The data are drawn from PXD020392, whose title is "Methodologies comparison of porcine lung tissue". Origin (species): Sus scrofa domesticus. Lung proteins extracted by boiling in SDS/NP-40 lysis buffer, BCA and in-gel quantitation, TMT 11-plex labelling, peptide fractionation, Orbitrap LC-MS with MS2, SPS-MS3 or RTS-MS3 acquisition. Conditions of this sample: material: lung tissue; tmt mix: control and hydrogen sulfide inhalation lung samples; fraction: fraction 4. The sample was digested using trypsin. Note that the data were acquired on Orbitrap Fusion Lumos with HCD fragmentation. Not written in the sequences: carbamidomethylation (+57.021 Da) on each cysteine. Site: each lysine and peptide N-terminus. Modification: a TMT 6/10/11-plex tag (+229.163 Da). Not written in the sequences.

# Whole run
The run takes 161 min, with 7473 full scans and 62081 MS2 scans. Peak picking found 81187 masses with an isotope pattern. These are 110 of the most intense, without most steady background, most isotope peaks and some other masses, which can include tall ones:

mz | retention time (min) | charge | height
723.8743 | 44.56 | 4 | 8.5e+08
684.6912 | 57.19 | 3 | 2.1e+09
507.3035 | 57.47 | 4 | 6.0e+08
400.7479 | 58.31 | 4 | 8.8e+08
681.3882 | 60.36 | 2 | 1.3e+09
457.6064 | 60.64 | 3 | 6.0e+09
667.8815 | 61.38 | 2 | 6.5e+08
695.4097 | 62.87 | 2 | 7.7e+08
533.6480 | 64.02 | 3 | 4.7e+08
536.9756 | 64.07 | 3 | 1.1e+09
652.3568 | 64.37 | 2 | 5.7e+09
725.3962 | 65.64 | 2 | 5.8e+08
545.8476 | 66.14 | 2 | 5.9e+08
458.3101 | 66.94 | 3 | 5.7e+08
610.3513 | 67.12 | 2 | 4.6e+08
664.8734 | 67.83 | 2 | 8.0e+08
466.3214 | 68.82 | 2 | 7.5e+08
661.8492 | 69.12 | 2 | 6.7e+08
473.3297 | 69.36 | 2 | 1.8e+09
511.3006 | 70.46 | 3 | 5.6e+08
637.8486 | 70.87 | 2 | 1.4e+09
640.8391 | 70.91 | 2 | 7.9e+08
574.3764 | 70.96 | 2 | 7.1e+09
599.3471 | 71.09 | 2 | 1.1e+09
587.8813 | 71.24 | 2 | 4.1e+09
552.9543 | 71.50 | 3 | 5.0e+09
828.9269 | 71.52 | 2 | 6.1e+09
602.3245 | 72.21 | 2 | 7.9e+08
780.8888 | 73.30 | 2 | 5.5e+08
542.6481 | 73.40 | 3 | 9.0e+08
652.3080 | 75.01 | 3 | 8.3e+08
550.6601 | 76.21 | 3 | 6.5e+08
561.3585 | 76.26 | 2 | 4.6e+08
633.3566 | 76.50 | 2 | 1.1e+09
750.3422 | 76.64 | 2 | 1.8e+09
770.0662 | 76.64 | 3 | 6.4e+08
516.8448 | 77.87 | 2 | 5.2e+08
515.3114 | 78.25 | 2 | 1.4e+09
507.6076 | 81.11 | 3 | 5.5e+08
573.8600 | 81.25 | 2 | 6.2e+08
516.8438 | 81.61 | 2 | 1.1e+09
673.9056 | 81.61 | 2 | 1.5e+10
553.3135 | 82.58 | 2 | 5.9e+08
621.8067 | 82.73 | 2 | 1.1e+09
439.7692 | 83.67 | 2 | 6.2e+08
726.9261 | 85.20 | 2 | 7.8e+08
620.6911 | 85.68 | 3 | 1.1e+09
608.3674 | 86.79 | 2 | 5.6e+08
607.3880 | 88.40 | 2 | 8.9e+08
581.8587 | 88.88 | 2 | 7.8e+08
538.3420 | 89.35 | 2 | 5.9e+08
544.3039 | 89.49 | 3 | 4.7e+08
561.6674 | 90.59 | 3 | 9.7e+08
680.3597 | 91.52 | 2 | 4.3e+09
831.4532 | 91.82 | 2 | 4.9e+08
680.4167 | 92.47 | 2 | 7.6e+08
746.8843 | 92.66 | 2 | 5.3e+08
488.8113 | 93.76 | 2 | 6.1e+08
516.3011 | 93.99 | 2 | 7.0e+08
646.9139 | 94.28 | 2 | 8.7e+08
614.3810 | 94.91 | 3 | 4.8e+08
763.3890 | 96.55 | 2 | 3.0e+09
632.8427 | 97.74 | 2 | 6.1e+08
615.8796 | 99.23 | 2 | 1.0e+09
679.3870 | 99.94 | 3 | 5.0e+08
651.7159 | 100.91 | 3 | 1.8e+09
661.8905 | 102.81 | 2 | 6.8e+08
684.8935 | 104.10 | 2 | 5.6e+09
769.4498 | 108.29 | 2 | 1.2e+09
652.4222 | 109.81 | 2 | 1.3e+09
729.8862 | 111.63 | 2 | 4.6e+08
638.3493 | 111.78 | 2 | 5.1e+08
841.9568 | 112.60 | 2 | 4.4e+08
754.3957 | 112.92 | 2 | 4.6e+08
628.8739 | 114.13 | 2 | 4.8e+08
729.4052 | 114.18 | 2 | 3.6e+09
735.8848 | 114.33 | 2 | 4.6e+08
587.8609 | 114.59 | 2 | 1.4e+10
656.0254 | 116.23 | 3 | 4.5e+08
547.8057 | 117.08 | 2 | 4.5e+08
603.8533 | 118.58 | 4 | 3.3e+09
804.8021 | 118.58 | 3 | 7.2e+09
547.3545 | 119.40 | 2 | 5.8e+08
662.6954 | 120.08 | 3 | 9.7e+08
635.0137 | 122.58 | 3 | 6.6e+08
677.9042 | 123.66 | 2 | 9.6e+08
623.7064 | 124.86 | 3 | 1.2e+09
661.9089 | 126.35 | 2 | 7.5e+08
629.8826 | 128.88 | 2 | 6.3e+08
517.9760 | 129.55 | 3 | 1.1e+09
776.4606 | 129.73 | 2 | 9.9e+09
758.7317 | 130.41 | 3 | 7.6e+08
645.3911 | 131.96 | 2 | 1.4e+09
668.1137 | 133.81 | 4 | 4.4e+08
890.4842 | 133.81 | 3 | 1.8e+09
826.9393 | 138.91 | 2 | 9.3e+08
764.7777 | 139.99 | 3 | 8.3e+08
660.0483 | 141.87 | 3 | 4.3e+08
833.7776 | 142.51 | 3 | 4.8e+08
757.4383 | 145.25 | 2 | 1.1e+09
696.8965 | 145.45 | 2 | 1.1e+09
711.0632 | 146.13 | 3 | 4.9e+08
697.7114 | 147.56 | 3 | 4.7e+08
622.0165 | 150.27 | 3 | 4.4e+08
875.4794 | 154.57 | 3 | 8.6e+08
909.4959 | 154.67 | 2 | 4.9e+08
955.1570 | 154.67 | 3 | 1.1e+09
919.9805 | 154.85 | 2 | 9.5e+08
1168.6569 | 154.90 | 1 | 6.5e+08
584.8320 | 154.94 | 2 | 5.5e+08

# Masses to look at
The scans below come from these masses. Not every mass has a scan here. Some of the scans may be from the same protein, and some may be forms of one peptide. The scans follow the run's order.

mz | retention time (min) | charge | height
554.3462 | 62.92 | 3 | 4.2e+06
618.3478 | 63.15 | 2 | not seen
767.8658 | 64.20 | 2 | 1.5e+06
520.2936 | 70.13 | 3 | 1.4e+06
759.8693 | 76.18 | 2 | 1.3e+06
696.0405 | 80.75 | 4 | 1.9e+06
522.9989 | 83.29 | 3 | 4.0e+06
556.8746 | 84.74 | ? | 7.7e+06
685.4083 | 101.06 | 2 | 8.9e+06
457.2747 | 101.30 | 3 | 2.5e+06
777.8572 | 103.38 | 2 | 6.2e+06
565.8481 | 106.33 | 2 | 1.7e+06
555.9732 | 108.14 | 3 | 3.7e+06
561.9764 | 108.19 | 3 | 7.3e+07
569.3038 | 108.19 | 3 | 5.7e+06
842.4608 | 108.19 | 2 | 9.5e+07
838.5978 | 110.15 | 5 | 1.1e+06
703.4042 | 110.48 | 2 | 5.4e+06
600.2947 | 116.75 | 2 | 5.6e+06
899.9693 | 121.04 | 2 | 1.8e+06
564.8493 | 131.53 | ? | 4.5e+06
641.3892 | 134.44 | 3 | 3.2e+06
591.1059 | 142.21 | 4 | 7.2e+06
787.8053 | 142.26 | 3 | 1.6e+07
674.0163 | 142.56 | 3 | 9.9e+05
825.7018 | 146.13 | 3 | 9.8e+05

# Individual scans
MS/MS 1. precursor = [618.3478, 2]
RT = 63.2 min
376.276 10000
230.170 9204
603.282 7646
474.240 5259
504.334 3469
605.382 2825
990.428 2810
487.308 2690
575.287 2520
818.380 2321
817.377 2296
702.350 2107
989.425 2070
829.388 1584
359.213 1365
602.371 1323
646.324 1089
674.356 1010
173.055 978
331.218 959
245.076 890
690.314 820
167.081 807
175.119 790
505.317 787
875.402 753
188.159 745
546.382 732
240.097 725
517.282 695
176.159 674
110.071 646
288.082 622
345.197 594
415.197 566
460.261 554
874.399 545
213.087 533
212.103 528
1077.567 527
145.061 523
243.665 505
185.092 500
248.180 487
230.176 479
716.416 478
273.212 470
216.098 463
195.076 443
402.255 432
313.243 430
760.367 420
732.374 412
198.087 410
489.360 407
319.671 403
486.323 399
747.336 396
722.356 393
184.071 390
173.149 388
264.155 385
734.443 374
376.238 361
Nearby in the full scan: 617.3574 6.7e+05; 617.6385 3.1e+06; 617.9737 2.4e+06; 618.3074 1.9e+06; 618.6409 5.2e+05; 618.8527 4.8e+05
Fragment annotation: cleaved tag at 230.170; b1 at 345.197; y1 at 376.276; y2 at 489.360; y3 at 546.382; b3 at 575.287; b4 at 690.314; b5 at 747.336
Putative peptide: DTEDGLK 0.95
Protein: Kelch-like protein 11 (KLHL11, A0A4X1U361)
Further peaks fit a co-eluting peptide: EDEVDGDEQTQK (3+, m/z 617.64): b2 at 474.240; y2 at 504.334; b3 at 603.282; y3 at 605.382; b4 at 702.350; b5 at 817.377; b6 at 874.399; b7 at 989.425

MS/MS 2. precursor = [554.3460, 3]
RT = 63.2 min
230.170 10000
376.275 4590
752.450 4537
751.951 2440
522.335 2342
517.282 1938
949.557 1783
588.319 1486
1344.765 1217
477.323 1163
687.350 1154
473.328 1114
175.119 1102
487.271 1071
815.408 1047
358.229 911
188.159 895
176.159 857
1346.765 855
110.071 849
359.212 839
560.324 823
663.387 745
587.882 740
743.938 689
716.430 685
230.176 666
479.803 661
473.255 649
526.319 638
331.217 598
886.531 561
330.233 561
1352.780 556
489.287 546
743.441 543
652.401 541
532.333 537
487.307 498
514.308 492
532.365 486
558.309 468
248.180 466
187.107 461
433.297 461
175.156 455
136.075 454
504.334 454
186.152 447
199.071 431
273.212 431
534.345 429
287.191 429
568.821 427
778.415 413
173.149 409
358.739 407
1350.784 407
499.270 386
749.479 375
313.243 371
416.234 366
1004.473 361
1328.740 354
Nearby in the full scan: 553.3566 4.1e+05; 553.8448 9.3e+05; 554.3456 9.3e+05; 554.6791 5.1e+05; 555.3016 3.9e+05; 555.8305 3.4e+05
Fragment annotation: cleaved tag at 230.170; a1 at 330.233; b1 at 358.229; y1 at 376.275; b2 at 487.271; b3 at 558.309; y6^2 at 587.882; y7^2 at 652.401; b4 at 687.350; b5 at 815.408
Putative peptide: QEAEQLKK 0.99
Protein: a variant or close relative of Guanine nucleotide binding protein (G protein), beta polypeptide 1 (GNB1, A0A0B8RZJ8)

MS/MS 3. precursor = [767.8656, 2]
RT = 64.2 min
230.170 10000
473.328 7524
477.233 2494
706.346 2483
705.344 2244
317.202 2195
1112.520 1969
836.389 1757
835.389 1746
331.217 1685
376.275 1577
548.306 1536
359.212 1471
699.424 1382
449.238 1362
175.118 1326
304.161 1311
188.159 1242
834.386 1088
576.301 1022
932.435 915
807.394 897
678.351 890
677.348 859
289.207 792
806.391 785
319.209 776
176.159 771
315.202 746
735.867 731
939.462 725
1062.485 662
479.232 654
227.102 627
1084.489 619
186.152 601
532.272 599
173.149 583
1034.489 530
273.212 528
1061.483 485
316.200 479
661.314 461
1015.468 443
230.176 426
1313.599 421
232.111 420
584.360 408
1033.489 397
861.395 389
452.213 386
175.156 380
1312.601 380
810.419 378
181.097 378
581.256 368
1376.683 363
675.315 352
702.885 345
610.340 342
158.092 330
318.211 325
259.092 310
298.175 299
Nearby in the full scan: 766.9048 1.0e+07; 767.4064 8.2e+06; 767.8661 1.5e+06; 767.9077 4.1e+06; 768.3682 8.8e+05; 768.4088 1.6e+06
Fragment annotation: y1-NH3 at 158.092; y1 at 175.118; cleaved tag at 230.170; y2 at 304.161; a1 at 331.217; b1 at 359.212; y4 at 532.272; b4-CH4SO at 610.340; y5 at 661.314; parent-CH4SO^2 at 735.867; b6-CH4SO at 810.419; y7 at 861.395; y8 at 932.435; b7-CH4SO at 939.462; y9-CH4SO at 1015.468; y10-CH4SO at 1112.520
Putative peptide: EPM[Oxidation]AAEEVEER 0.90
Protein: Large proline-rich protein BAG6 (BAG6, A5D9M6)
Further peaks fit a co-eluting peptide: SCVEEPEPK (2+, m/z 766.90): y1 at 376.275; y2 at 473.328; b2 at 477.233; b3 at 576.301; y4 at 699.424; b4 at 705.344; b5 at 834.386

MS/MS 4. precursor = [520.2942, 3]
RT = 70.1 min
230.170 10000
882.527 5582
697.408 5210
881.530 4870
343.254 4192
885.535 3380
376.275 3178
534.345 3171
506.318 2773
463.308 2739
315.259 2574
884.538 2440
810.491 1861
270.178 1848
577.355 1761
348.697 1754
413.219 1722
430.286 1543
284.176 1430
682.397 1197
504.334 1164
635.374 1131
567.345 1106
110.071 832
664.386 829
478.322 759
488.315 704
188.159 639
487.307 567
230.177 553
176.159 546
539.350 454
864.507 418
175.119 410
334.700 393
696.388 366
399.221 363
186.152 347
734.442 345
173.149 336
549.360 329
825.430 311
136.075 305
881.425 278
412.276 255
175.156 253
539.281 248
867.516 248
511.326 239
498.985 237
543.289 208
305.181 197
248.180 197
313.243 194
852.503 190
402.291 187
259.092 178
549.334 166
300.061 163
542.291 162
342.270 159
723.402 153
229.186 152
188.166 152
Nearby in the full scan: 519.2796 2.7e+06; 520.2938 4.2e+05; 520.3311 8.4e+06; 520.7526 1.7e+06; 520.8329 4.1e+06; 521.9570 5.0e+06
Fragment annotation: H immonium at 110.071; cleaved tag at 230.170; b3^2 at 284.176; a1 at 315.259; b1 at 343.254; b4^2 at 348.697; y1 at 376.275; a2 at 402.291; b2-H2O at 412.276; b5^2 at 413.219; b2 at 430.286; y2-NH3 at 487.307; y2 at 504.334; a3 at 539.350; b3-H2O at 549.334; b3 at 567.345; y3 at 635.374; b4 at 696.388; y4 at 734.442; b5 at 825.430
Putative peptide: LSHEEVMQK 0.99
Protein: Required for meiotic nuclear division protein 1 homolog isoform 1 (A0A480LLY2)

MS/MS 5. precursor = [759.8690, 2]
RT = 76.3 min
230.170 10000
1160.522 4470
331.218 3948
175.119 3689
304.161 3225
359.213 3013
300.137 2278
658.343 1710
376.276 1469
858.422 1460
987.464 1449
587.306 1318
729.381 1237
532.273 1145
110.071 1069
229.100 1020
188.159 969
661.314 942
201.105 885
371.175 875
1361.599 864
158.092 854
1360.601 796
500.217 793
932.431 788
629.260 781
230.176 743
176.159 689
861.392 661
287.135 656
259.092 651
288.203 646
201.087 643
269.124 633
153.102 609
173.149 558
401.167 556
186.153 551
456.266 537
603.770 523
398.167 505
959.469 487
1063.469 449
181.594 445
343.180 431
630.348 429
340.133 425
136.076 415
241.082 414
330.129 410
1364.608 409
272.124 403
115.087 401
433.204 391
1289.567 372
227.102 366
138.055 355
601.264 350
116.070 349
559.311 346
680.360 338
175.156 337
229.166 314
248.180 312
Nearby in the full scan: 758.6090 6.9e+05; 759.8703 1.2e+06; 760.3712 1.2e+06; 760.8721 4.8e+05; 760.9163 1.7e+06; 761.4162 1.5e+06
Relative to scan 3, the neutral mass is about 15.99 Da lighter. Shared peaks include scan 3's b1, y1, y2, y4, y5, y7 and y8.
Fragment annotation: y1-NH3 at 158.092; y1 at 175.119; internal AE at 201.087; internal PM-CO at 201.105; internal PM at 229.100; cleaved tag at 230.170; internal EE-H2O at 241.082; internal EE at 259.092; internal AAE at 272.124; y2-NH3 at 287.135; internal PMA at 300.137; y2 at 304.161; internal AEE at 330.129; a1 at 331.218; b1 at 359.213; internal PMAA at 371.175; internal AAEE at 401.167; y3 at 433.204; b2 at 456.266; internal PMAAE at 500.217; y4 at 532.273; a3 at 559.311; b3 at 587.306; internal PMAAEE at 629.260; a4 at 630.348; b4 at 658.343; y5 at 661.314; b5 at 729.381; b6 at 858.422; y7 at 861.392; y8 at 932.431; a7 at 959.469; b7 at 987.464; y9 at 1063.469; y10 at 1160.522
Putative peptide: EPMAAEEVEER 0.99
Protein: Large proline-rich protein BAG6 (BAG6, A5D9M6)

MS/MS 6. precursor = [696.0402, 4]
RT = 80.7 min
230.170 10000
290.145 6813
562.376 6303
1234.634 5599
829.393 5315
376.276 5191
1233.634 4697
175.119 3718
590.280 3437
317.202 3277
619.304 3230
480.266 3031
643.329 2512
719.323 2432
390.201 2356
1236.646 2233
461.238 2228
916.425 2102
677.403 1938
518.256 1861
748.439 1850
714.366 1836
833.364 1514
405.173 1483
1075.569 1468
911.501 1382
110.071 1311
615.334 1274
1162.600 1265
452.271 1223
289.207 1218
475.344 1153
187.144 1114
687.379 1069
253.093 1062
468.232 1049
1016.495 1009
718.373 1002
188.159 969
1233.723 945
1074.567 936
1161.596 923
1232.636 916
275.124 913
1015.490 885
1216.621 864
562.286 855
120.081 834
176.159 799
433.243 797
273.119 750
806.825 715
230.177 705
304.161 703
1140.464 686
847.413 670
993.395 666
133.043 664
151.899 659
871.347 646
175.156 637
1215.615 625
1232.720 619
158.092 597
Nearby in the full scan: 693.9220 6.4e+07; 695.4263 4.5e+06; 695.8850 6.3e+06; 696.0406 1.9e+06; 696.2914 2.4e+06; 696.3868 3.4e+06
Fragment annotation: H immonium at 110.071; F immonium at 120.081; C(cam) immonium at 133.043; y1-NH3 at 158.092; y1 at 175.119; cleaved tag at 230.170; y2-NH3 at 273.119; y2 at 290.145; b1 at 390.201; y3 at 405.173; a2 at 433.243; b2 at 461.238; y4 at 518.256; a3 at 562.286; b3 at 590.280; y5 at 619.304; y6 at 718.373; b4 at 719.323; b5 at 833.364; y7 at 847.413; b6 at 993.395; b7 at 1140.464
Putative peptide: CAEENCFM[Oxidation]HHDEEEVTLDDR 0.99
Protein: Complement C3 (C3, P01025)

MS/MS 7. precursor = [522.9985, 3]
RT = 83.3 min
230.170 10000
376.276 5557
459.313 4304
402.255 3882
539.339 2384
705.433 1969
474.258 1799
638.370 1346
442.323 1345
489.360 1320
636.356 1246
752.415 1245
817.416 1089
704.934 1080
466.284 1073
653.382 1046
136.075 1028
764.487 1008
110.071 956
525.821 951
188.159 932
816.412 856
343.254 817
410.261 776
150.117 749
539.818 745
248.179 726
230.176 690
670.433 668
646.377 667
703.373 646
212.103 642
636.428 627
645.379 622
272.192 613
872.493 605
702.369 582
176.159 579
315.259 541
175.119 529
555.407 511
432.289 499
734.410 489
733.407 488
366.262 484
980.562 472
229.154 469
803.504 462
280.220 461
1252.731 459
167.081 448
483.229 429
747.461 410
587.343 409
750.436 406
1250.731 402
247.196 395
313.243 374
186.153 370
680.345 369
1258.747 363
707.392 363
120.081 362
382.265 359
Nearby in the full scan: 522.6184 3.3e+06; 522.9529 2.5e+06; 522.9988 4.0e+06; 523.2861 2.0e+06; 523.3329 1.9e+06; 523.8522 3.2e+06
Fragment annotation: F immonium at 120.081; cleaved tag at 230.170; y1 at 376.276; b3^2 at 402.255; b4^2 at 466.284; y2 at 489.360; b5^2 at 539.818; y3 at 636.428; y4-NH3 at 747.461; y4 at 764.487; b3 at 803.504; y6 at 980.562
Putative peptide: KTDQFLK 0.99
Protein: Ubiquinone biosynthesis protein (COQ9, A0A8D0T5R2)

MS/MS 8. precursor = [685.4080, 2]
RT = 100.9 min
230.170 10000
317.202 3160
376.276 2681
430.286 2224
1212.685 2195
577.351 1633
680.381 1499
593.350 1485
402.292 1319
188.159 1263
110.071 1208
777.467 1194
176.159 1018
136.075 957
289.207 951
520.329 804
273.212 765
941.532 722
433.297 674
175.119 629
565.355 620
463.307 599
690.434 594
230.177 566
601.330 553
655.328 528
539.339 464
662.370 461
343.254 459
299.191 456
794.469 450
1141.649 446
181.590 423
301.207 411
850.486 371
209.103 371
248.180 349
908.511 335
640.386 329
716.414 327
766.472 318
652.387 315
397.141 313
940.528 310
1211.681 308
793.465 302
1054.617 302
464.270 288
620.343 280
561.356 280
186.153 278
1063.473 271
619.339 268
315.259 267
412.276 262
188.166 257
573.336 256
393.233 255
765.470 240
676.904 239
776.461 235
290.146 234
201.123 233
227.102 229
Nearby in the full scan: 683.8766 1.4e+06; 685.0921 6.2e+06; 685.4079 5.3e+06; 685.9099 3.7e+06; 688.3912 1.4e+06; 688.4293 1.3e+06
Fragment annotation: Y immonium at 136.075; internal SL at 201.123; cleaved tag at 230.170; a1 at 289.207; b1 at 317.202; y1 at 376.276; a2 at 402.292; b2-H2O at 412.276; b2 at 430.286; y2 at 463.307; y3 at 520.329; a3 at 565.355; y4 at 577.351; b3 at 593.350; a4 at 652.387; b4-H2O at 662.370; b4 at 680.381; y5 at 690.434; a5 at 765.470; y6 at 777.467; b5 at 793.465; b6 at 850.486; y7 at 940.528
Putative peptide: SLYSLGGSK 0.99
Protein: Keratin, type II cytoskeletal 5 (A0A480ZYT5) (or a close relative)

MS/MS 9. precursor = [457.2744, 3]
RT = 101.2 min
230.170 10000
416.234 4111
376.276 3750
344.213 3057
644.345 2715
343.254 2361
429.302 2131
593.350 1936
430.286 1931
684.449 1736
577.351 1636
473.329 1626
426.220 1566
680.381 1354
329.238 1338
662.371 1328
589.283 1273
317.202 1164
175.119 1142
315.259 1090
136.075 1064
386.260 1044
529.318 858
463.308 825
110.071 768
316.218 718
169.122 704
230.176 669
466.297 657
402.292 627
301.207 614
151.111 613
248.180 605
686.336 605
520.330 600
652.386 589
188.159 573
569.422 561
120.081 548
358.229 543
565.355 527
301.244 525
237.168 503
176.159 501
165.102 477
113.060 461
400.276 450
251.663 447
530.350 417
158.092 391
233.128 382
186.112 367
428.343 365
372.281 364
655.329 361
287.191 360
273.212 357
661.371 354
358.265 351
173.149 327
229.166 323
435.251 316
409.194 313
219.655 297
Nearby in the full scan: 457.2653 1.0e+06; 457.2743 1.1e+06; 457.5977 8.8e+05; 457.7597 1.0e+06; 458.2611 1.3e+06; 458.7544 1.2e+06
The same neutral mass as scan 8, in a different charge state and at about the same time. Shared peaks include scan 8's b1, b2, b3, b4, y1, y2, y3 and y4.
Fragment annotation: Y immonium at 136.075; cleaved tag at 230.170; y3-H2O^2 at 251.663; b1 at 317.202; y1-H2O at 358.265; y1 at 376.276; a2 at 402.292; b2 at 430.286; y2 at 463.308; y3 at 520.330; a3 at 565.355; y4 at 577.351; b3 at 593.350; a4 at 652.386; b4-H2O at 662.371; b4 at 680.381
Putative peptide: SLYSLGGSK 0.99
Protein: Keratin, type II cytoskeletal 5 (A0A480ZYT5) (or a close relative)

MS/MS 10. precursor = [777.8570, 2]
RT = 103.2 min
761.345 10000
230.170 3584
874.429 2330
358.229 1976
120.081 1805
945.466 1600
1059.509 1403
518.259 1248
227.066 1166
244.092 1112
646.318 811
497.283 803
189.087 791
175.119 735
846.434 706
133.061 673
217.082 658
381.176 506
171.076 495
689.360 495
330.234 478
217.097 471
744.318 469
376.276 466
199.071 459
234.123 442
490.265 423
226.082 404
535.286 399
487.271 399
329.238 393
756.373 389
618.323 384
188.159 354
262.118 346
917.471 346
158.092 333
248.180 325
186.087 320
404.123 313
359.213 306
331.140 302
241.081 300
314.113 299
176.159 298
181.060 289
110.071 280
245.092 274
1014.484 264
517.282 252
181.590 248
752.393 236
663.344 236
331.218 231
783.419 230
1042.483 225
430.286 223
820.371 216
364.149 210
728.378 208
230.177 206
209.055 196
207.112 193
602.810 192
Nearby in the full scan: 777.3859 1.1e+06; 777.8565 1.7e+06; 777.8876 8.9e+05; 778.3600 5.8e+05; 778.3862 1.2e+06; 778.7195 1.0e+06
Fragment annotation: F immonium at 120.081; y1 at 133.061; internal AN-CO at 158.092; internal AN at 186.087; internal SE-CO at 189.087; internal SE-H2O at 199.071; internal SE at 217.082; cleaved tag at 230.170; internal NF-CO at 234.123; y2-H2O at 244.092; internal NF at 262.118; a1 at 330.234; b1 at 358.229; internal FSE at 364.149; internal CQD at 404.123; a2 at 490.265; b2 at 518.259; a3 at 618.323; b3 at 646.318; b4-NH3 at 744.318; b4 at 761.345; a5 at 846.434; b5 at 874.429; a6 at 917.471; b6 at 945.466; b7-NH3 at 1042.483; b7 at 1059.509
Putative peptide: QCQDLANFSEN 0.99
Protein: Complement C3 (C3, P01025)

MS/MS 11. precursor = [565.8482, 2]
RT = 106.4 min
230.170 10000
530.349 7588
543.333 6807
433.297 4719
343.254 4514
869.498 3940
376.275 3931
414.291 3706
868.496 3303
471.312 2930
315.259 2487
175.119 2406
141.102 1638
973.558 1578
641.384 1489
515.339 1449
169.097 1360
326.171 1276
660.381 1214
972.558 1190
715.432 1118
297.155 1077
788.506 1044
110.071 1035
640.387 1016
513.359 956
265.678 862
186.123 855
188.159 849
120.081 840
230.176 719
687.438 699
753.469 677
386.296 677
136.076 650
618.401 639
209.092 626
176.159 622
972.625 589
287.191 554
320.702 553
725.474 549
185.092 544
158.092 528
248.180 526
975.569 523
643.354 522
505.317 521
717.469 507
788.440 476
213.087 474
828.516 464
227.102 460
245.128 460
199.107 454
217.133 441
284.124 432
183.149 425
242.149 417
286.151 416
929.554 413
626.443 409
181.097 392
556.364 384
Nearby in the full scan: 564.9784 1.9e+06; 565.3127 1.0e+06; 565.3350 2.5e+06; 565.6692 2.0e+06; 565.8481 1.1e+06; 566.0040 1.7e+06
Fragment annotation: F immonium at 120.081; y1-NH3 at 158.092; y1 at 175.119; cleaved tag at 230.170; y2-NH3 at 286.151; a1 at 315.259; b1 at 343.254; b2 at 471.312; y5-NH3 at 643.354; y5 at 660.381; a4 at 687.438; b4 at 715.432; y6 at 788.440; b5 at 828.516
Putative peptide: LQPFLQR 0.65
Protein: Large proline-rich protein BAG6 (BAG6, A5D9M6), if the peptide is right

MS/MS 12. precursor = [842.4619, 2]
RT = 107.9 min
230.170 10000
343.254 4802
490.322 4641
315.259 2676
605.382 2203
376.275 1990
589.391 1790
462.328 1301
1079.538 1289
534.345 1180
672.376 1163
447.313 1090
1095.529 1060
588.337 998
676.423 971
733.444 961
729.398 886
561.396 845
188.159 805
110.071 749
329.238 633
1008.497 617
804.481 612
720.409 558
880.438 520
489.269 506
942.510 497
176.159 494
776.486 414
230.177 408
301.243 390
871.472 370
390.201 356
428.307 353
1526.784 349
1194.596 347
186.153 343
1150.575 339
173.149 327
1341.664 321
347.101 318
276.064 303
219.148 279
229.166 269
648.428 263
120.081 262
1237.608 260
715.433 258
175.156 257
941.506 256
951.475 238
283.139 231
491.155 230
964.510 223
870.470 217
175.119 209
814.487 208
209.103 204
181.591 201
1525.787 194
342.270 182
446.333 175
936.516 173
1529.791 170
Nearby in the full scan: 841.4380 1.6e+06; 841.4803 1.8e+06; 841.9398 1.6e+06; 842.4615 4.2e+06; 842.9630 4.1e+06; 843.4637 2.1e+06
Fragment annotation: F immonium at 120.081; cleaved tag at 230.170; internal CD at 276.064; a1 at 315.259; b1 at 343.254; internal ACD at 347.101; y1 at 376.275; y2 at 447.313; a2 at 462.328; b2 at 490.322; y3 at 534.345; a3 at 561.396; b3 at 589.391; y4 at 605.382; a4 at 648.428; b4 at 676.423; b5-H2O at 715.433; y5 at 720.409; b5 at 733.444; a6 at 776.486; b6 at 804.481; y6 at 880.438; a7 at 936.516; y7 at 951.475; b7 at 964.510; y8 at 1008.497; b8 at 1079.538; y9 at 1095.529; b9 at 1150.575; y10 at 1194.596; b10 at 1237.608; y11 at 1341.664
Putative peptide: LFVSGACDASAK 0.99
Protein: Guanine nucleotide binding protein (G protein), beta polypeptide 1 (GNB1, A0A0B8RZJ8)

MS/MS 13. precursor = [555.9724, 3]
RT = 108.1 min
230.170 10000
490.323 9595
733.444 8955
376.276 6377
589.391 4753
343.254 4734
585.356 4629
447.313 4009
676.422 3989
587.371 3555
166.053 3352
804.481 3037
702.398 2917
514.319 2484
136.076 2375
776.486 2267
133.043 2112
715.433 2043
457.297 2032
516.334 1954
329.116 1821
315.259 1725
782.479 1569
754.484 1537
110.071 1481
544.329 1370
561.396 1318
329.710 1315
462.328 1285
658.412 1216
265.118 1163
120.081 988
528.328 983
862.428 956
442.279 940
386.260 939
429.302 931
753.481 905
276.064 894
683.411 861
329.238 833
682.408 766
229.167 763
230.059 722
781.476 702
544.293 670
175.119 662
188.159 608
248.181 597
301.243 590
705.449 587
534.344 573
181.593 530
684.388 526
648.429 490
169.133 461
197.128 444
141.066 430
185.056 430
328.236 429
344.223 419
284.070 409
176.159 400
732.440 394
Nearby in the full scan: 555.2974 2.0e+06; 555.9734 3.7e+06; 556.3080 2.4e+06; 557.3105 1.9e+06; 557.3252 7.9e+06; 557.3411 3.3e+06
Compared with scan 12, this peptide measures about 18.01 Da lighter. The peaks in common include scan 12's b1, b2, b3, b4, b5, b6, y1 and y2. Shifted by that mass: that scan's y3 to 516.334, y4 to 587.371, y5 to 702.398, y6 to 862.428.
Fragment annotation: F immonium at 120.081; C(cam) immonium at 133.043; internal AS[Dehydrated] at 141.066; cleaved tag at 230.170; internal CD at 276.064; a1 at 315.259; b1 at 343.254; y1 at 376.276; y2-H2O at 429.302; y2 at 447.313; a2 at 462.328; b2 at 490.323; y3 at 516.334; a3 at 561.396; y4 at 587.371; b3 at 589.391; a4 at 648.429; b4-H2O at 658.412; b4 at 676.422; y5-H2O at 684.388; y5 at 702.398; a5 at 705.449; b5-H2O at 715.433; b5 at 733.444; a6 at 776.486; b6 at 804.481; y6 at 862.428
Putative peptide: LFVSGACDAS[Dehydrated]AK 0.85
Protein: Guanine nucleotide binding protein (G protein), beta polypeptide 1 (GNB1, A0A0B8RZJ8)

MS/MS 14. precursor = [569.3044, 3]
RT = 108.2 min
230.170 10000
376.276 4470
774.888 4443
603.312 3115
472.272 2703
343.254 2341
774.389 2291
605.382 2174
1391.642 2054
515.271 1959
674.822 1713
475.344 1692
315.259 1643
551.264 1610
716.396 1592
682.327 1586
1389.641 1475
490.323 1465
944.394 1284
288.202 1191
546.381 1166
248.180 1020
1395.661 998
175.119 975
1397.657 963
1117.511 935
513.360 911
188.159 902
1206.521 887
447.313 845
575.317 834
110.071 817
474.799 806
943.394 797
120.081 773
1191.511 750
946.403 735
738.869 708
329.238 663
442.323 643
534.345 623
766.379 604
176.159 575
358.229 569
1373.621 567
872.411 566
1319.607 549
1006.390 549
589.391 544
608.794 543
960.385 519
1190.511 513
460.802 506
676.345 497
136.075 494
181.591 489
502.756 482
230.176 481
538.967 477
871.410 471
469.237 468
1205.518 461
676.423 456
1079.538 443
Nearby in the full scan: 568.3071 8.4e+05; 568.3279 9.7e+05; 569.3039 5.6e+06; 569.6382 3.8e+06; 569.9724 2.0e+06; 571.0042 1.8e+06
Against scan 12, the neutral mass is about 21.98 Da heavier. Recurring here: scan 12's b1, b2, b3, b4, y1, y2, y3 and y4. Moved by the same mass: that scan's y9 to 1117.511.
Fragment annotation: F immonium at 120.081; cleaved tag at 230.170; a1 at 315.259; b1 at 343.254; y1 at 376.276; y2 at 447.313; b2 at 490.323; y3 at 534.345; b3 at 589.391; y4 at 605.382; y10^2 at 608.794; b4 at 676.423; y11^2 at 682.327; y9 at 1117.511
Putative peptide: LFVSGACDASAK, carrying a sodium ion in place of a proton (+21.982 Da) at an undetermined site 0.90
Protein: Guanine nucleotide binding protein (G protein), beta polypeptide 1 (GNB1, A0A0B8RZJ8)

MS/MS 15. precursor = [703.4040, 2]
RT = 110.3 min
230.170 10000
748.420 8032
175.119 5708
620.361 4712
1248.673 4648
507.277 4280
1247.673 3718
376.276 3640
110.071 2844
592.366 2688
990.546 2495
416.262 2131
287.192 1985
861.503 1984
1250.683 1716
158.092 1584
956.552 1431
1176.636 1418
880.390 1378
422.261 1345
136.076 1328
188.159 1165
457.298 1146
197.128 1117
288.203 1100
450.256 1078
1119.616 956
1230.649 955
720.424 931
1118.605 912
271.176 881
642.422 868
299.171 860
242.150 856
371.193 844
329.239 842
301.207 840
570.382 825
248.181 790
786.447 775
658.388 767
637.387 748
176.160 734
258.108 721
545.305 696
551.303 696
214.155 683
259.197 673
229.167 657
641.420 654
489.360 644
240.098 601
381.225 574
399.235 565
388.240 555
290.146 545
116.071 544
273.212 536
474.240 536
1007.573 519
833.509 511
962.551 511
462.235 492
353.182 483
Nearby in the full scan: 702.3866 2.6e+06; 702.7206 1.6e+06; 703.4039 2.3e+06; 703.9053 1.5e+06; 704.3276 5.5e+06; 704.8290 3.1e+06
Fragment annotation: Y immonium at 136.076; y1-NH3 at 158.092; y1 at 175.119; internal IQ-CO at 214.155; cleaved tag at 230.170; internal EQ-H2O at 240.098; internal IQ at 242.150; internal EQ at 258.108; a1 at 259.197; y2-NH3 at 271.176; b1 at 287.192; y2 at 288.203; internal GIQ at 299.171; internal QIE-H2O at 353.182; internal QIE at 371.193; y3-NH3 at 399.235; y3 at 416.262; a2 at 422.261; b2 at 450.256; internal YGIQ at 462.235; b3 at 507.277; y4 at 545.305; y9-H2O^2 at 551.303; a4 at 592.366; b4 at 620.361; y5 at 658.388; a5 at 720.424; b5 at 748.420; y6 at 786.447; a6 at 833.509; b6 at 861.503; y8 at 956.552; a7 at 962.551; b7 at 990.546; b8 at 1118.605; y9 at 1119.616
Putative peptide: GYGIQIEQIR 0.99
Protein: Disintegrin and metalloproteinase domain-containing protein 17 (ADAM17, O77636)

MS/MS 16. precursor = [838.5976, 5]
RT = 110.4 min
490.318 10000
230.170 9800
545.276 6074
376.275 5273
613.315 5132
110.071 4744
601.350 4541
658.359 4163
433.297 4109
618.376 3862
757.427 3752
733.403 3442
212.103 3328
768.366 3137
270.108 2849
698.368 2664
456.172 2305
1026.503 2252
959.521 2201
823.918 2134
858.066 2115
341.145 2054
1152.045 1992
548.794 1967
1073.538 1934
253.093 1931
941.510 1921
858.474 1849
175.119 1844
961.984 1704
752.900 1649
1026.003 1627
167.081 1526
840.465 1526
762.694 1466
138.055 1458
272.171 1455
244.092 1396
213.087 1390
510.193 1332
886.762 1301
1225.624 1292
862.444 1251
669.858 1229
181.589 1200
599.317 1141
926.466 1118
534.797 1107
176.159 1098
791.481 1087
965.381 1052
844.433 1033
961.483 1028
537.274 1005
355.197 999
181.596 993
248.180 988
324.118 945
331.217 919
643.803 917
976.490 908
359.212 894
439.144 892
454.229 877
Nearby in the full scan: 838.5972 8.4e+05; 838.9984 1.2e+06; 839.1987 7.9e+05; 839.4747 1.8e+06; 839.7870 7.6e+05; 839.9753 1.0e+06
Fragment annotation: H immonium at 110.071; internal PN at 212.103; internal DP at 213.087; cleaved tag at 230.170; internal NE at 244.092; internal HD at 253.093; internal PDG at 270.108; a1 at 331.217; internal PNE at 341.145; b1 at 359.212; y1 at 376.275; y2 at 433.297; internal PDGLA at 454.229; internal PNED at 456.172; y3 at 490.318; y8^2 at 537.274; b3 at 545.276; b8^2 at 548.794; y4-NH3 at 601.350; b9^2 at 613.315; y4 at 618.376; y10-H2O^2 at 643.803; b4 at 658.359; b10^2 at 669.858; b11^2 at 698.368; y5 at 733.403; b5 at 757.427; b19^3 at 768.366; b13^2 at 823.918; b6-H2O at 840.465; y6-H2O at 844.433; b22^3 at 858.066; b6 at 858.474; y6 at 862.444; b7-H2O at 941.510; b7 at 959.521; b16^2 at 961.483; b16^2 13C at 961.984; y7 at 976.490; b17^2 at 1026.003; b17^2 13C at 1026.503; y8 at 1073.538; b19^2 at 1152.045; b9 at 1225.624
Putative peptide: EADLVTTHELGHNFGAEHDPDGLAECAPNEDQGGK 0.99
Protein: Disintegrin and metalloproteinase domain-containing protein 17 (ADAM17, O77636)

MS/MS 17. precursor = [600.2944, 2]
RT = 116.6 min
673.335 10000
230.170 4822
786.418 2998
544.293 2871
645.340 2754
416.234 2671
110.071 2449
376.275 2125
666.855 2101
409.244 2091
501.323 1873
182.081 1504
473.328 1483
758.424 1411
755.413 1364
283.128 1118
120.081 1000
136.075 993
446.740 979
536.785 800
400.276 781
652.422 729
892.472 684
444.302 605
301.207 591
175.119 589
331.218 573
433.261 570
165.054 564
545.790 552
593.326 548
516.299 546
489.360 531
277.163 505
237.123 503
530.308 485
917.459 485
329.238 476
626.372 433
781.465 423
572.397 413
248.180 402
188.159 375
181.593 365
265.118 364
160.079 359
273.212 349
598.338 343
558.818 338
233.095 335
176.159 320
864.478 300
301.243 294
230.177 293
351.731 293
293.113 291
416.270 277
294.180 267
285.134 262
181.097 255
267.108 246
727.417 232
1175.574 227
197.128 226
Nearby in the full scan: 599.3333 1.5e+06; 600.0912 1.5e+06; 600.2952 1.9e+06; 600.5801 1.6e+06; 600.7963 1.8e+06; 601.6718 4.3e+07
Fragment annotation: Y immonium at 136.075; y1 at 182.081; cleaved tag at 230.170; y2-H2O at 265.118; a1 at 273.212; y2 at 283.128; b1 at 301.207; b2 at 416.234; a3 at 516.299; b3 at 544.293; a4 at 645.340; b4 at 673.335; a5 at 758.424; b5 at 786.418; b6 at 917.459
Putative peptide: ADQELMTY 0.99
Protein: Guanine nucleotide binding protein (G protein), beta polypeptide 1 (GNB1, A0A0B8RZJ8)

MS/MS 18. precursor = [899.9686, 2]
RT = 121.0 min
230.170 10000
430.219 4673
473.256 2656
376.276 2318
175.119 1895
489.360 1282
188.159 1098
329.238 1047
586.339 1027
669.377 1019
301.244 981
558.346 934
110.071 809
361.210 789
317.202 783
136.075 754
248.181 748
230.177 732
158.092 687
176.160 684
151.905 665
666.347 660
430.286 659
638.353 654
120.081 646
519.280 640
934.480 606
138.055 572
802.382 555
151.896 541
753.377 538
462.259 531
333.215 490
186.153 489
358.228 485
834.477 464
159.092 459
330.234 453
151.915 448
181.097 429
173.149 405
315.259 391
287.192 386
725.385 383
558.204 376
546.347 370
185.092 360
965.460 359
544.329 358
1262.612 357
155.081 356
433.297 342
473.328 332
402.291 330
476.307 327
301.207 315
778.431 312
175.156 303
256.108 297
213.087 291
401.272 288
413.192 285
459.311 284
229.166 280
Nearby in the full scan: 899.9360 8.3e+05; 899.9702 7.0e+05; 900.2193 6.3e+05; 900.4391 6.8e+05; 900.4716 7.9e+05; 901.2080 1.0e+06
Fragment annotation: F immonium at 120.081; cleaved tag at 230.170; a1 at 333.215; b1 at 361.210; y1 at 376.276; b2 at 462.259; y2 at 489.360; b3 at 519.280; a4 at 638.353; b4 at 666.347; a5 at 725.385; b5 at 753.377; y5 at 834.477; b7 at 965.460
Putative peptide: MTGFSPDTEDLK 0.99
Protein: Complement C3 (C3, P01025)

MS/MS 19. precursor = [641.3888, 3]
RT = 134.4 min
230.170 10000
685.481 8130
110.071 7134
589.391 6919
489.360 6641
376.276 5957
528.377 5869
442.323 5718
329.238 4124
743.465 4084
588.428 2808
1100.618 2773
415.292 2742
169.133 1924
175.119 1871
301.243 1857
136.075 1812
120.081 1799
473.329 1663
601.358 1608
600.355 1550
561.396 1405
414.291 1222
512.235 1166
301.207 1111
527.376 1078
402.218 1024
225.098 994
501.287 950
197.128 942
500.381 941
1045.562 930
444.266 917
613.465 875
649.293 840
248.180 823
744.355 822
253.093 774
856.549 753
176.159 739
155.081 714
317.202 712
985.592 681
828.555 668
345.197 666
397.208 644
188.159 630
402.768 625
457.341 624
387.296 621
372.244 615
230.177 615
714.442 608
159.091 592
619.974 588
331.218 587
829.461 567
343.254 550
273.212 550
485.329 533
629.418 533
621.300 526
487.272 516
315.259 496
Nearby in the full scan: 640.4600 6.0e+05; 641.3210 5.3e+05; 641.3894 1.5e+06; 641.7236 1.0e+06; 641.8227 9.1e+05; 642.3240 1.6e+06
Fragment annotation: H immonium at 110.071; F immonium at 120.081; internal PG at 155.081; internal PV-CO at 169.133; internal PV at 197.128; internal DH-CO at 225.098; cleaved tag at 230.170; internal DH at 253.093; a1 at 301.243; b1 at 329.238; y1 at 376.276; internal PGIE at 397.208; b2 at 442.323; y2 at 489.360; internal PGIED at 512.235; a3 at 561.396; y3 at 588.428; b3 at 589.391; internal PGIEDH at 649.293; y4 at 685.481; b5 at 743.465; a6 at 828.555; b6 at 856.549; b7 at 985.592; b8 at 1100.618
Putative peptide: VLFPGIEDHPVLK 0.99
Protein: Plexin-A1 (A0A480TTB1)

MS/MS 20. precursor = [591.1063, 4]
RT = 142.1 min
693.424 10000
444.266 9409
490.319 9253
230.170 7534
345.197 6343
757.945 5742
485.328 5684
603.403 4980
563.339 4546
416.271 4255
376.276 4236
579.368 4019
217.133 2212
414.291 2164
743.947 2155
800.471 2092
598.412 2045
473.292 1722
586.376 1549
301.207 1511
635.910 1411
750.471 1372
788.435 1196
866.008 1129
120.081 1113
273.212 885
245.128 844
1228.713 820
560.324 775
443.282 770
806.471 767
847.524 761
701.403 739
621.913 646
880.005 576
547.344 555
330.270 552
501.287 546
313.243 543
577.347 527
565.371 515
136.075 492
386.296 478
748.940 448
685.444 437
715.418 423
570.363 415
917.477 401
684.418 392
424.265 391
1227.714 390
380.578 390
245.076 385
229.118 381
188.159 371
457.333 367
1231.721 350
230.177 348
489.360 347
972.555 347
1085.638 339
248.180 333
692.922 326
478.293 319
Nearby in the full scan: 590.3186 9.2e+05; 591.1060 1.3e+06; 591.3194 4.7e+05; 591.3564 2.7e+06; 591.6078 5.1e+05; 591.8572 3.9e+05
Fragment annotation: F immonium at 120.081; internal PF-CO at 217.133; internal LD at 229.118; cleaved tag at 230.170; internal DE at 245.076; internal PF at 245.128; a1 at 273.212; b1 at 301.207; y1 at 376.276; a2 at 386.296; b2 at 414.291; y5^2 at 424.265; a3 at 457.333; y2-NH3 at 473.292; b3 at 485.328; y2 at 490.319; internal SDK at 560.324; b7-H2O^2 at 570.363; b7^2 at 579.368; y3-NH3 at 586.376; b4 at 598.412; y3 at 603.403; b8^2 at 635.910; b9-H2O^2 at 684.418; b5 at 685.444; b9^2 at 693.424; internal DKLD at 701.403; internal KLDE at 715.418; b10-H2O^2 at 748.940; y4 at 750.471; b10^2 at 757.945; b6 at 800.471; b11^2 at 806.471; y5 at 847.524; b12^2 at 880.005
Putative peptide: ALALSDKLDEPFLNK 0.99
Protein: Complement C3 (C3, P01025)

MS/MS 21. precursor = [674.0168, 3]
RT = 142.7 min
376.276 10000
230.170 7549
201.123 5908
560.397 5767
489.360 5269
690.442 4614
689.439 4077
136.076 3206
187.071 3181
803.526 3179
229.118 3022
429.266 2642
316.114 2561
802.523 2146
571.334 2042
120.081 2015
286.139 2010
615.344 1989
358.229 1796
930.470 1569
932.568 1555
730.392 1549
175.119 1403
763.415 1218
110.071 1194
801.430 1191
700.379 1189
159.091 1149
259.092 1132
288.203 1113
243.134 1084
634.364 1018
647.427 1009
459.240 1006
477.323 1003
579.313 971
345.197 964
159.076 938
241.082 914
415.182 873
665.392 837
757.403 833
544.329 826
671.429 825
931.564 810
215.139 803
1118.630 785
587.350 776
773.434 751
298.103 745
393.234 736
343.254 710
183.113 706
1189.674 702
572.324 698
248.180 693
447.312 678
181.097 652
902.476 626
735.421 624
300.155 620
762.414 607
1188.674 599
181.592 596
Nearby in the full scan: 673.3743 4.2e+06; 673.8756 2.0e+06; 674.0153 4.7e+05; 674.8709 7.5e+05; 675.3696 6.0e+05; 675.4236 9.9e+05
Fragment annotation: Y immonium at 136.076; W immonium at 159.091; y1 at 175.119; cleaved tag at 230.170; b1 at 343.254; y4 at 571.334; y5 at 700.379; b5 at 730.392; a6 at 773.434; b6 at 801.430; a7 at 902.476; b7 at 930.470
Putative peptide: INTDGAEYNIEPLWR 0.90
Protein: Disintegrin and metalloproteinase domain-containing protein 17 (ADAM17, O77636)

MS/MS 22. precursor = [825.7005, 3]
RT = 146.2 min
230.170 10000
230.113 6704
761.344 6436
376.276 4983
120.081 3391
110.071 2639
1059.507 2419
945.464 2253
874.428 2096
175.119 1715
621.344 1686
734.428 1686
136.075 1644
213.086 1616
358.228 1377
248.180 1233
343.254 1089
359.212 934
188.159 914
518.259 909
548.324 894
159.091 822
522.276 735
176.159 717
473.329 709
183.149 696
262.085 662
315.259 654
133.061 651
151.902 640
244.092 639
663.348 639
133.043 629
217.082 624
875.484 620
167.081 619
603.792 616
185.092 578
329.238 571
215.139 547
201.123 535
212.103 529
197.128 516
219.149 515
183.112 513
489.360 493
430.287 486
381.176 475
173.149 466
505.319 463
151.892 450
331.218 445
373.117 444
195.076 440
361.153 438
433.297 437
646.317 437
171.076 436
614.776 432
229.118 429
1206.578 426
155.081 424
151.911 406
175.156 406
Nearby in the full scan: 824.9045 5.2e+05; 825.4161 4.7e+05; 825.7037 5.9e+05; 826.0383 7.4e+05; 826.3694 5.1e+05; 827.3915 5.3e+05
Against scan 10, this peptide measures about 920.38 Da heavier. The peaks in common include that scan's b1, b2, b3, b4, b5, b6, b7 and y1.
Fragment annotation: F immonium at 120.081; C(cam) immonium at 133.043; y1 at 133.061; y2-H2O at 212.103; y2-NH3 at 213.086; y2 at 230.113; cleaved tag at 230.170; b1 at 358.228; internal NM[Oxidation]V at 361.153; y3-NH3 at 373.117; b2 at 518.259; b3 at 646.317; b4 at 761.344; b5 at 874.428; b6 at 945.464; b7 at 1059.507; b8 at 1206.578
Putative peptide: QCQDLANFSENM[Oxidation]VVFGCPN 0.99
Protein: Complement C3 (C3, P01025)

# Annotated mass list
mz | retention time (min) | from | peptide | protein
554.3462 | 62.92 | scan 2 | QEAEQLKK | a variant or close relative of GNB1
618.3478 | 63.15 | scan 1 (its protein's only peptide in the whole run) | DTEDGLK | KLHL11 (rests on one peptide)
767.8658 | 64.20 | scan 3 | EPM[Oxidation]AAEEVEER | BAG6
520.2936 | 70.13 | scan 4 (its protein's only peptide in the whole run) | LSHEEVMQK | Required for meiotic nuclear division protein 1 homolog isoform 1 (A0A480LLY2) (rests on one peptide)
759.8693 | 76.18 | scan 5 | EPMAAEEVEER | BAG6
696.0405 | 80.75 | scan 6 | CAEENCFM[Oxidation]HHDEEEVTLDDR | C3
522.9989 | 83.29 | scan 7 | KTDQFLK | COQ9
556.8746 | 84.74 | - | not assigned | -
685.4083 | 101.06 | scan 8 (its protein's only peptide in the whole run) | SLYSLGGSK | Keratin, type II cytoskeletal 5 (A0A480ZYT5) (or a close relative) (rests on one peptide)
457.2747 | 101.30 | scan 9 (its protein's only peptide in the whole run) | SLYSLGGSK | Keratin, type II cytoskeletal 5 (A0A480ZYT5) (or a close relative) (rests on one peptide)
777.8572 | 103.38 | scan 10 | QCQDLANFSEN | C3
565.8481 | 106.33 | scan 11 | LQPFLQR (uncertain) | BAG6, if the peptide is right
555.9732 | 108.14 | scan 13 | LFVSGACDAS[Dehydrated]AK | GNB1
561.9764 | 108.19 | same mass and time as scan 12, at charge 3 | LFVSGACDASAK | GNB1
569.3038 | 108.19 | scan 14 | LFVSGACDASAK with a sodium ion in place of a proton (+21.982 Da) (unlocalised) | GNB1
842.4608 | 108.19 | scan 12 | LFVSGACDASAK | GNB1
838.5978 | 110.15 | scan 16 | EADLVTTHELGHNFGAEHDPDGLAECAPNEDQGGK | ADAM17
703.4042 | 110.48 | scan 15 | GYGIQIEQIR | ADAM17
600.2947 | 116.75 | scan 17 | ADQELMTY | GNB1
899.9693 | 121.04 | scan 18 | MTGFSPDTEDLK | C3
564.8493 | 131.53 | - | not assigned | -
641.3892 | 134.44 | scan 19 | VLFPGIEDHPVLK | Plexin-A1 (A0A480TTB1)
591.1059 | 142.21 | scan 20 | ALALSDKLDEPFLNK | C3
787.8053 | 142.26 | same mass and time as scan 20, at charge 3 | ALALSDKLDEPFLNK | C3
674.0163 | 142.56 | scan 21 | INTDGAEYNIEPLWR | ADAM17
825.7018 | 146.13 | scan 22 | QCQDLANFSENM[Oxidation]VVFGCPN | C3

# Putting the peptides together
- Scans 2, 12, 13, 14 and 17: 3 peptides of Guanine nucleotide binding protein (G protein), beta polypeptide 1 (GNB1, A0A0B8RZJ8) or of its close relatives.
- Scans 6, 10, 18, 20 and 22: 5 peptides of Complement C3 (C3, P01025). These scans cover residues 1193-1207, 1406-1417, 1511-1530 and 1643-1661 of its 1661 residues.
- Scans 15, 16 and 21: 3 peptides of Disintegrin and metalloproteinase domain-containing protein 17 (ADAM17, O77636). These scans cover residues 140-154, 274-283 and 398-432 of its 833 residues.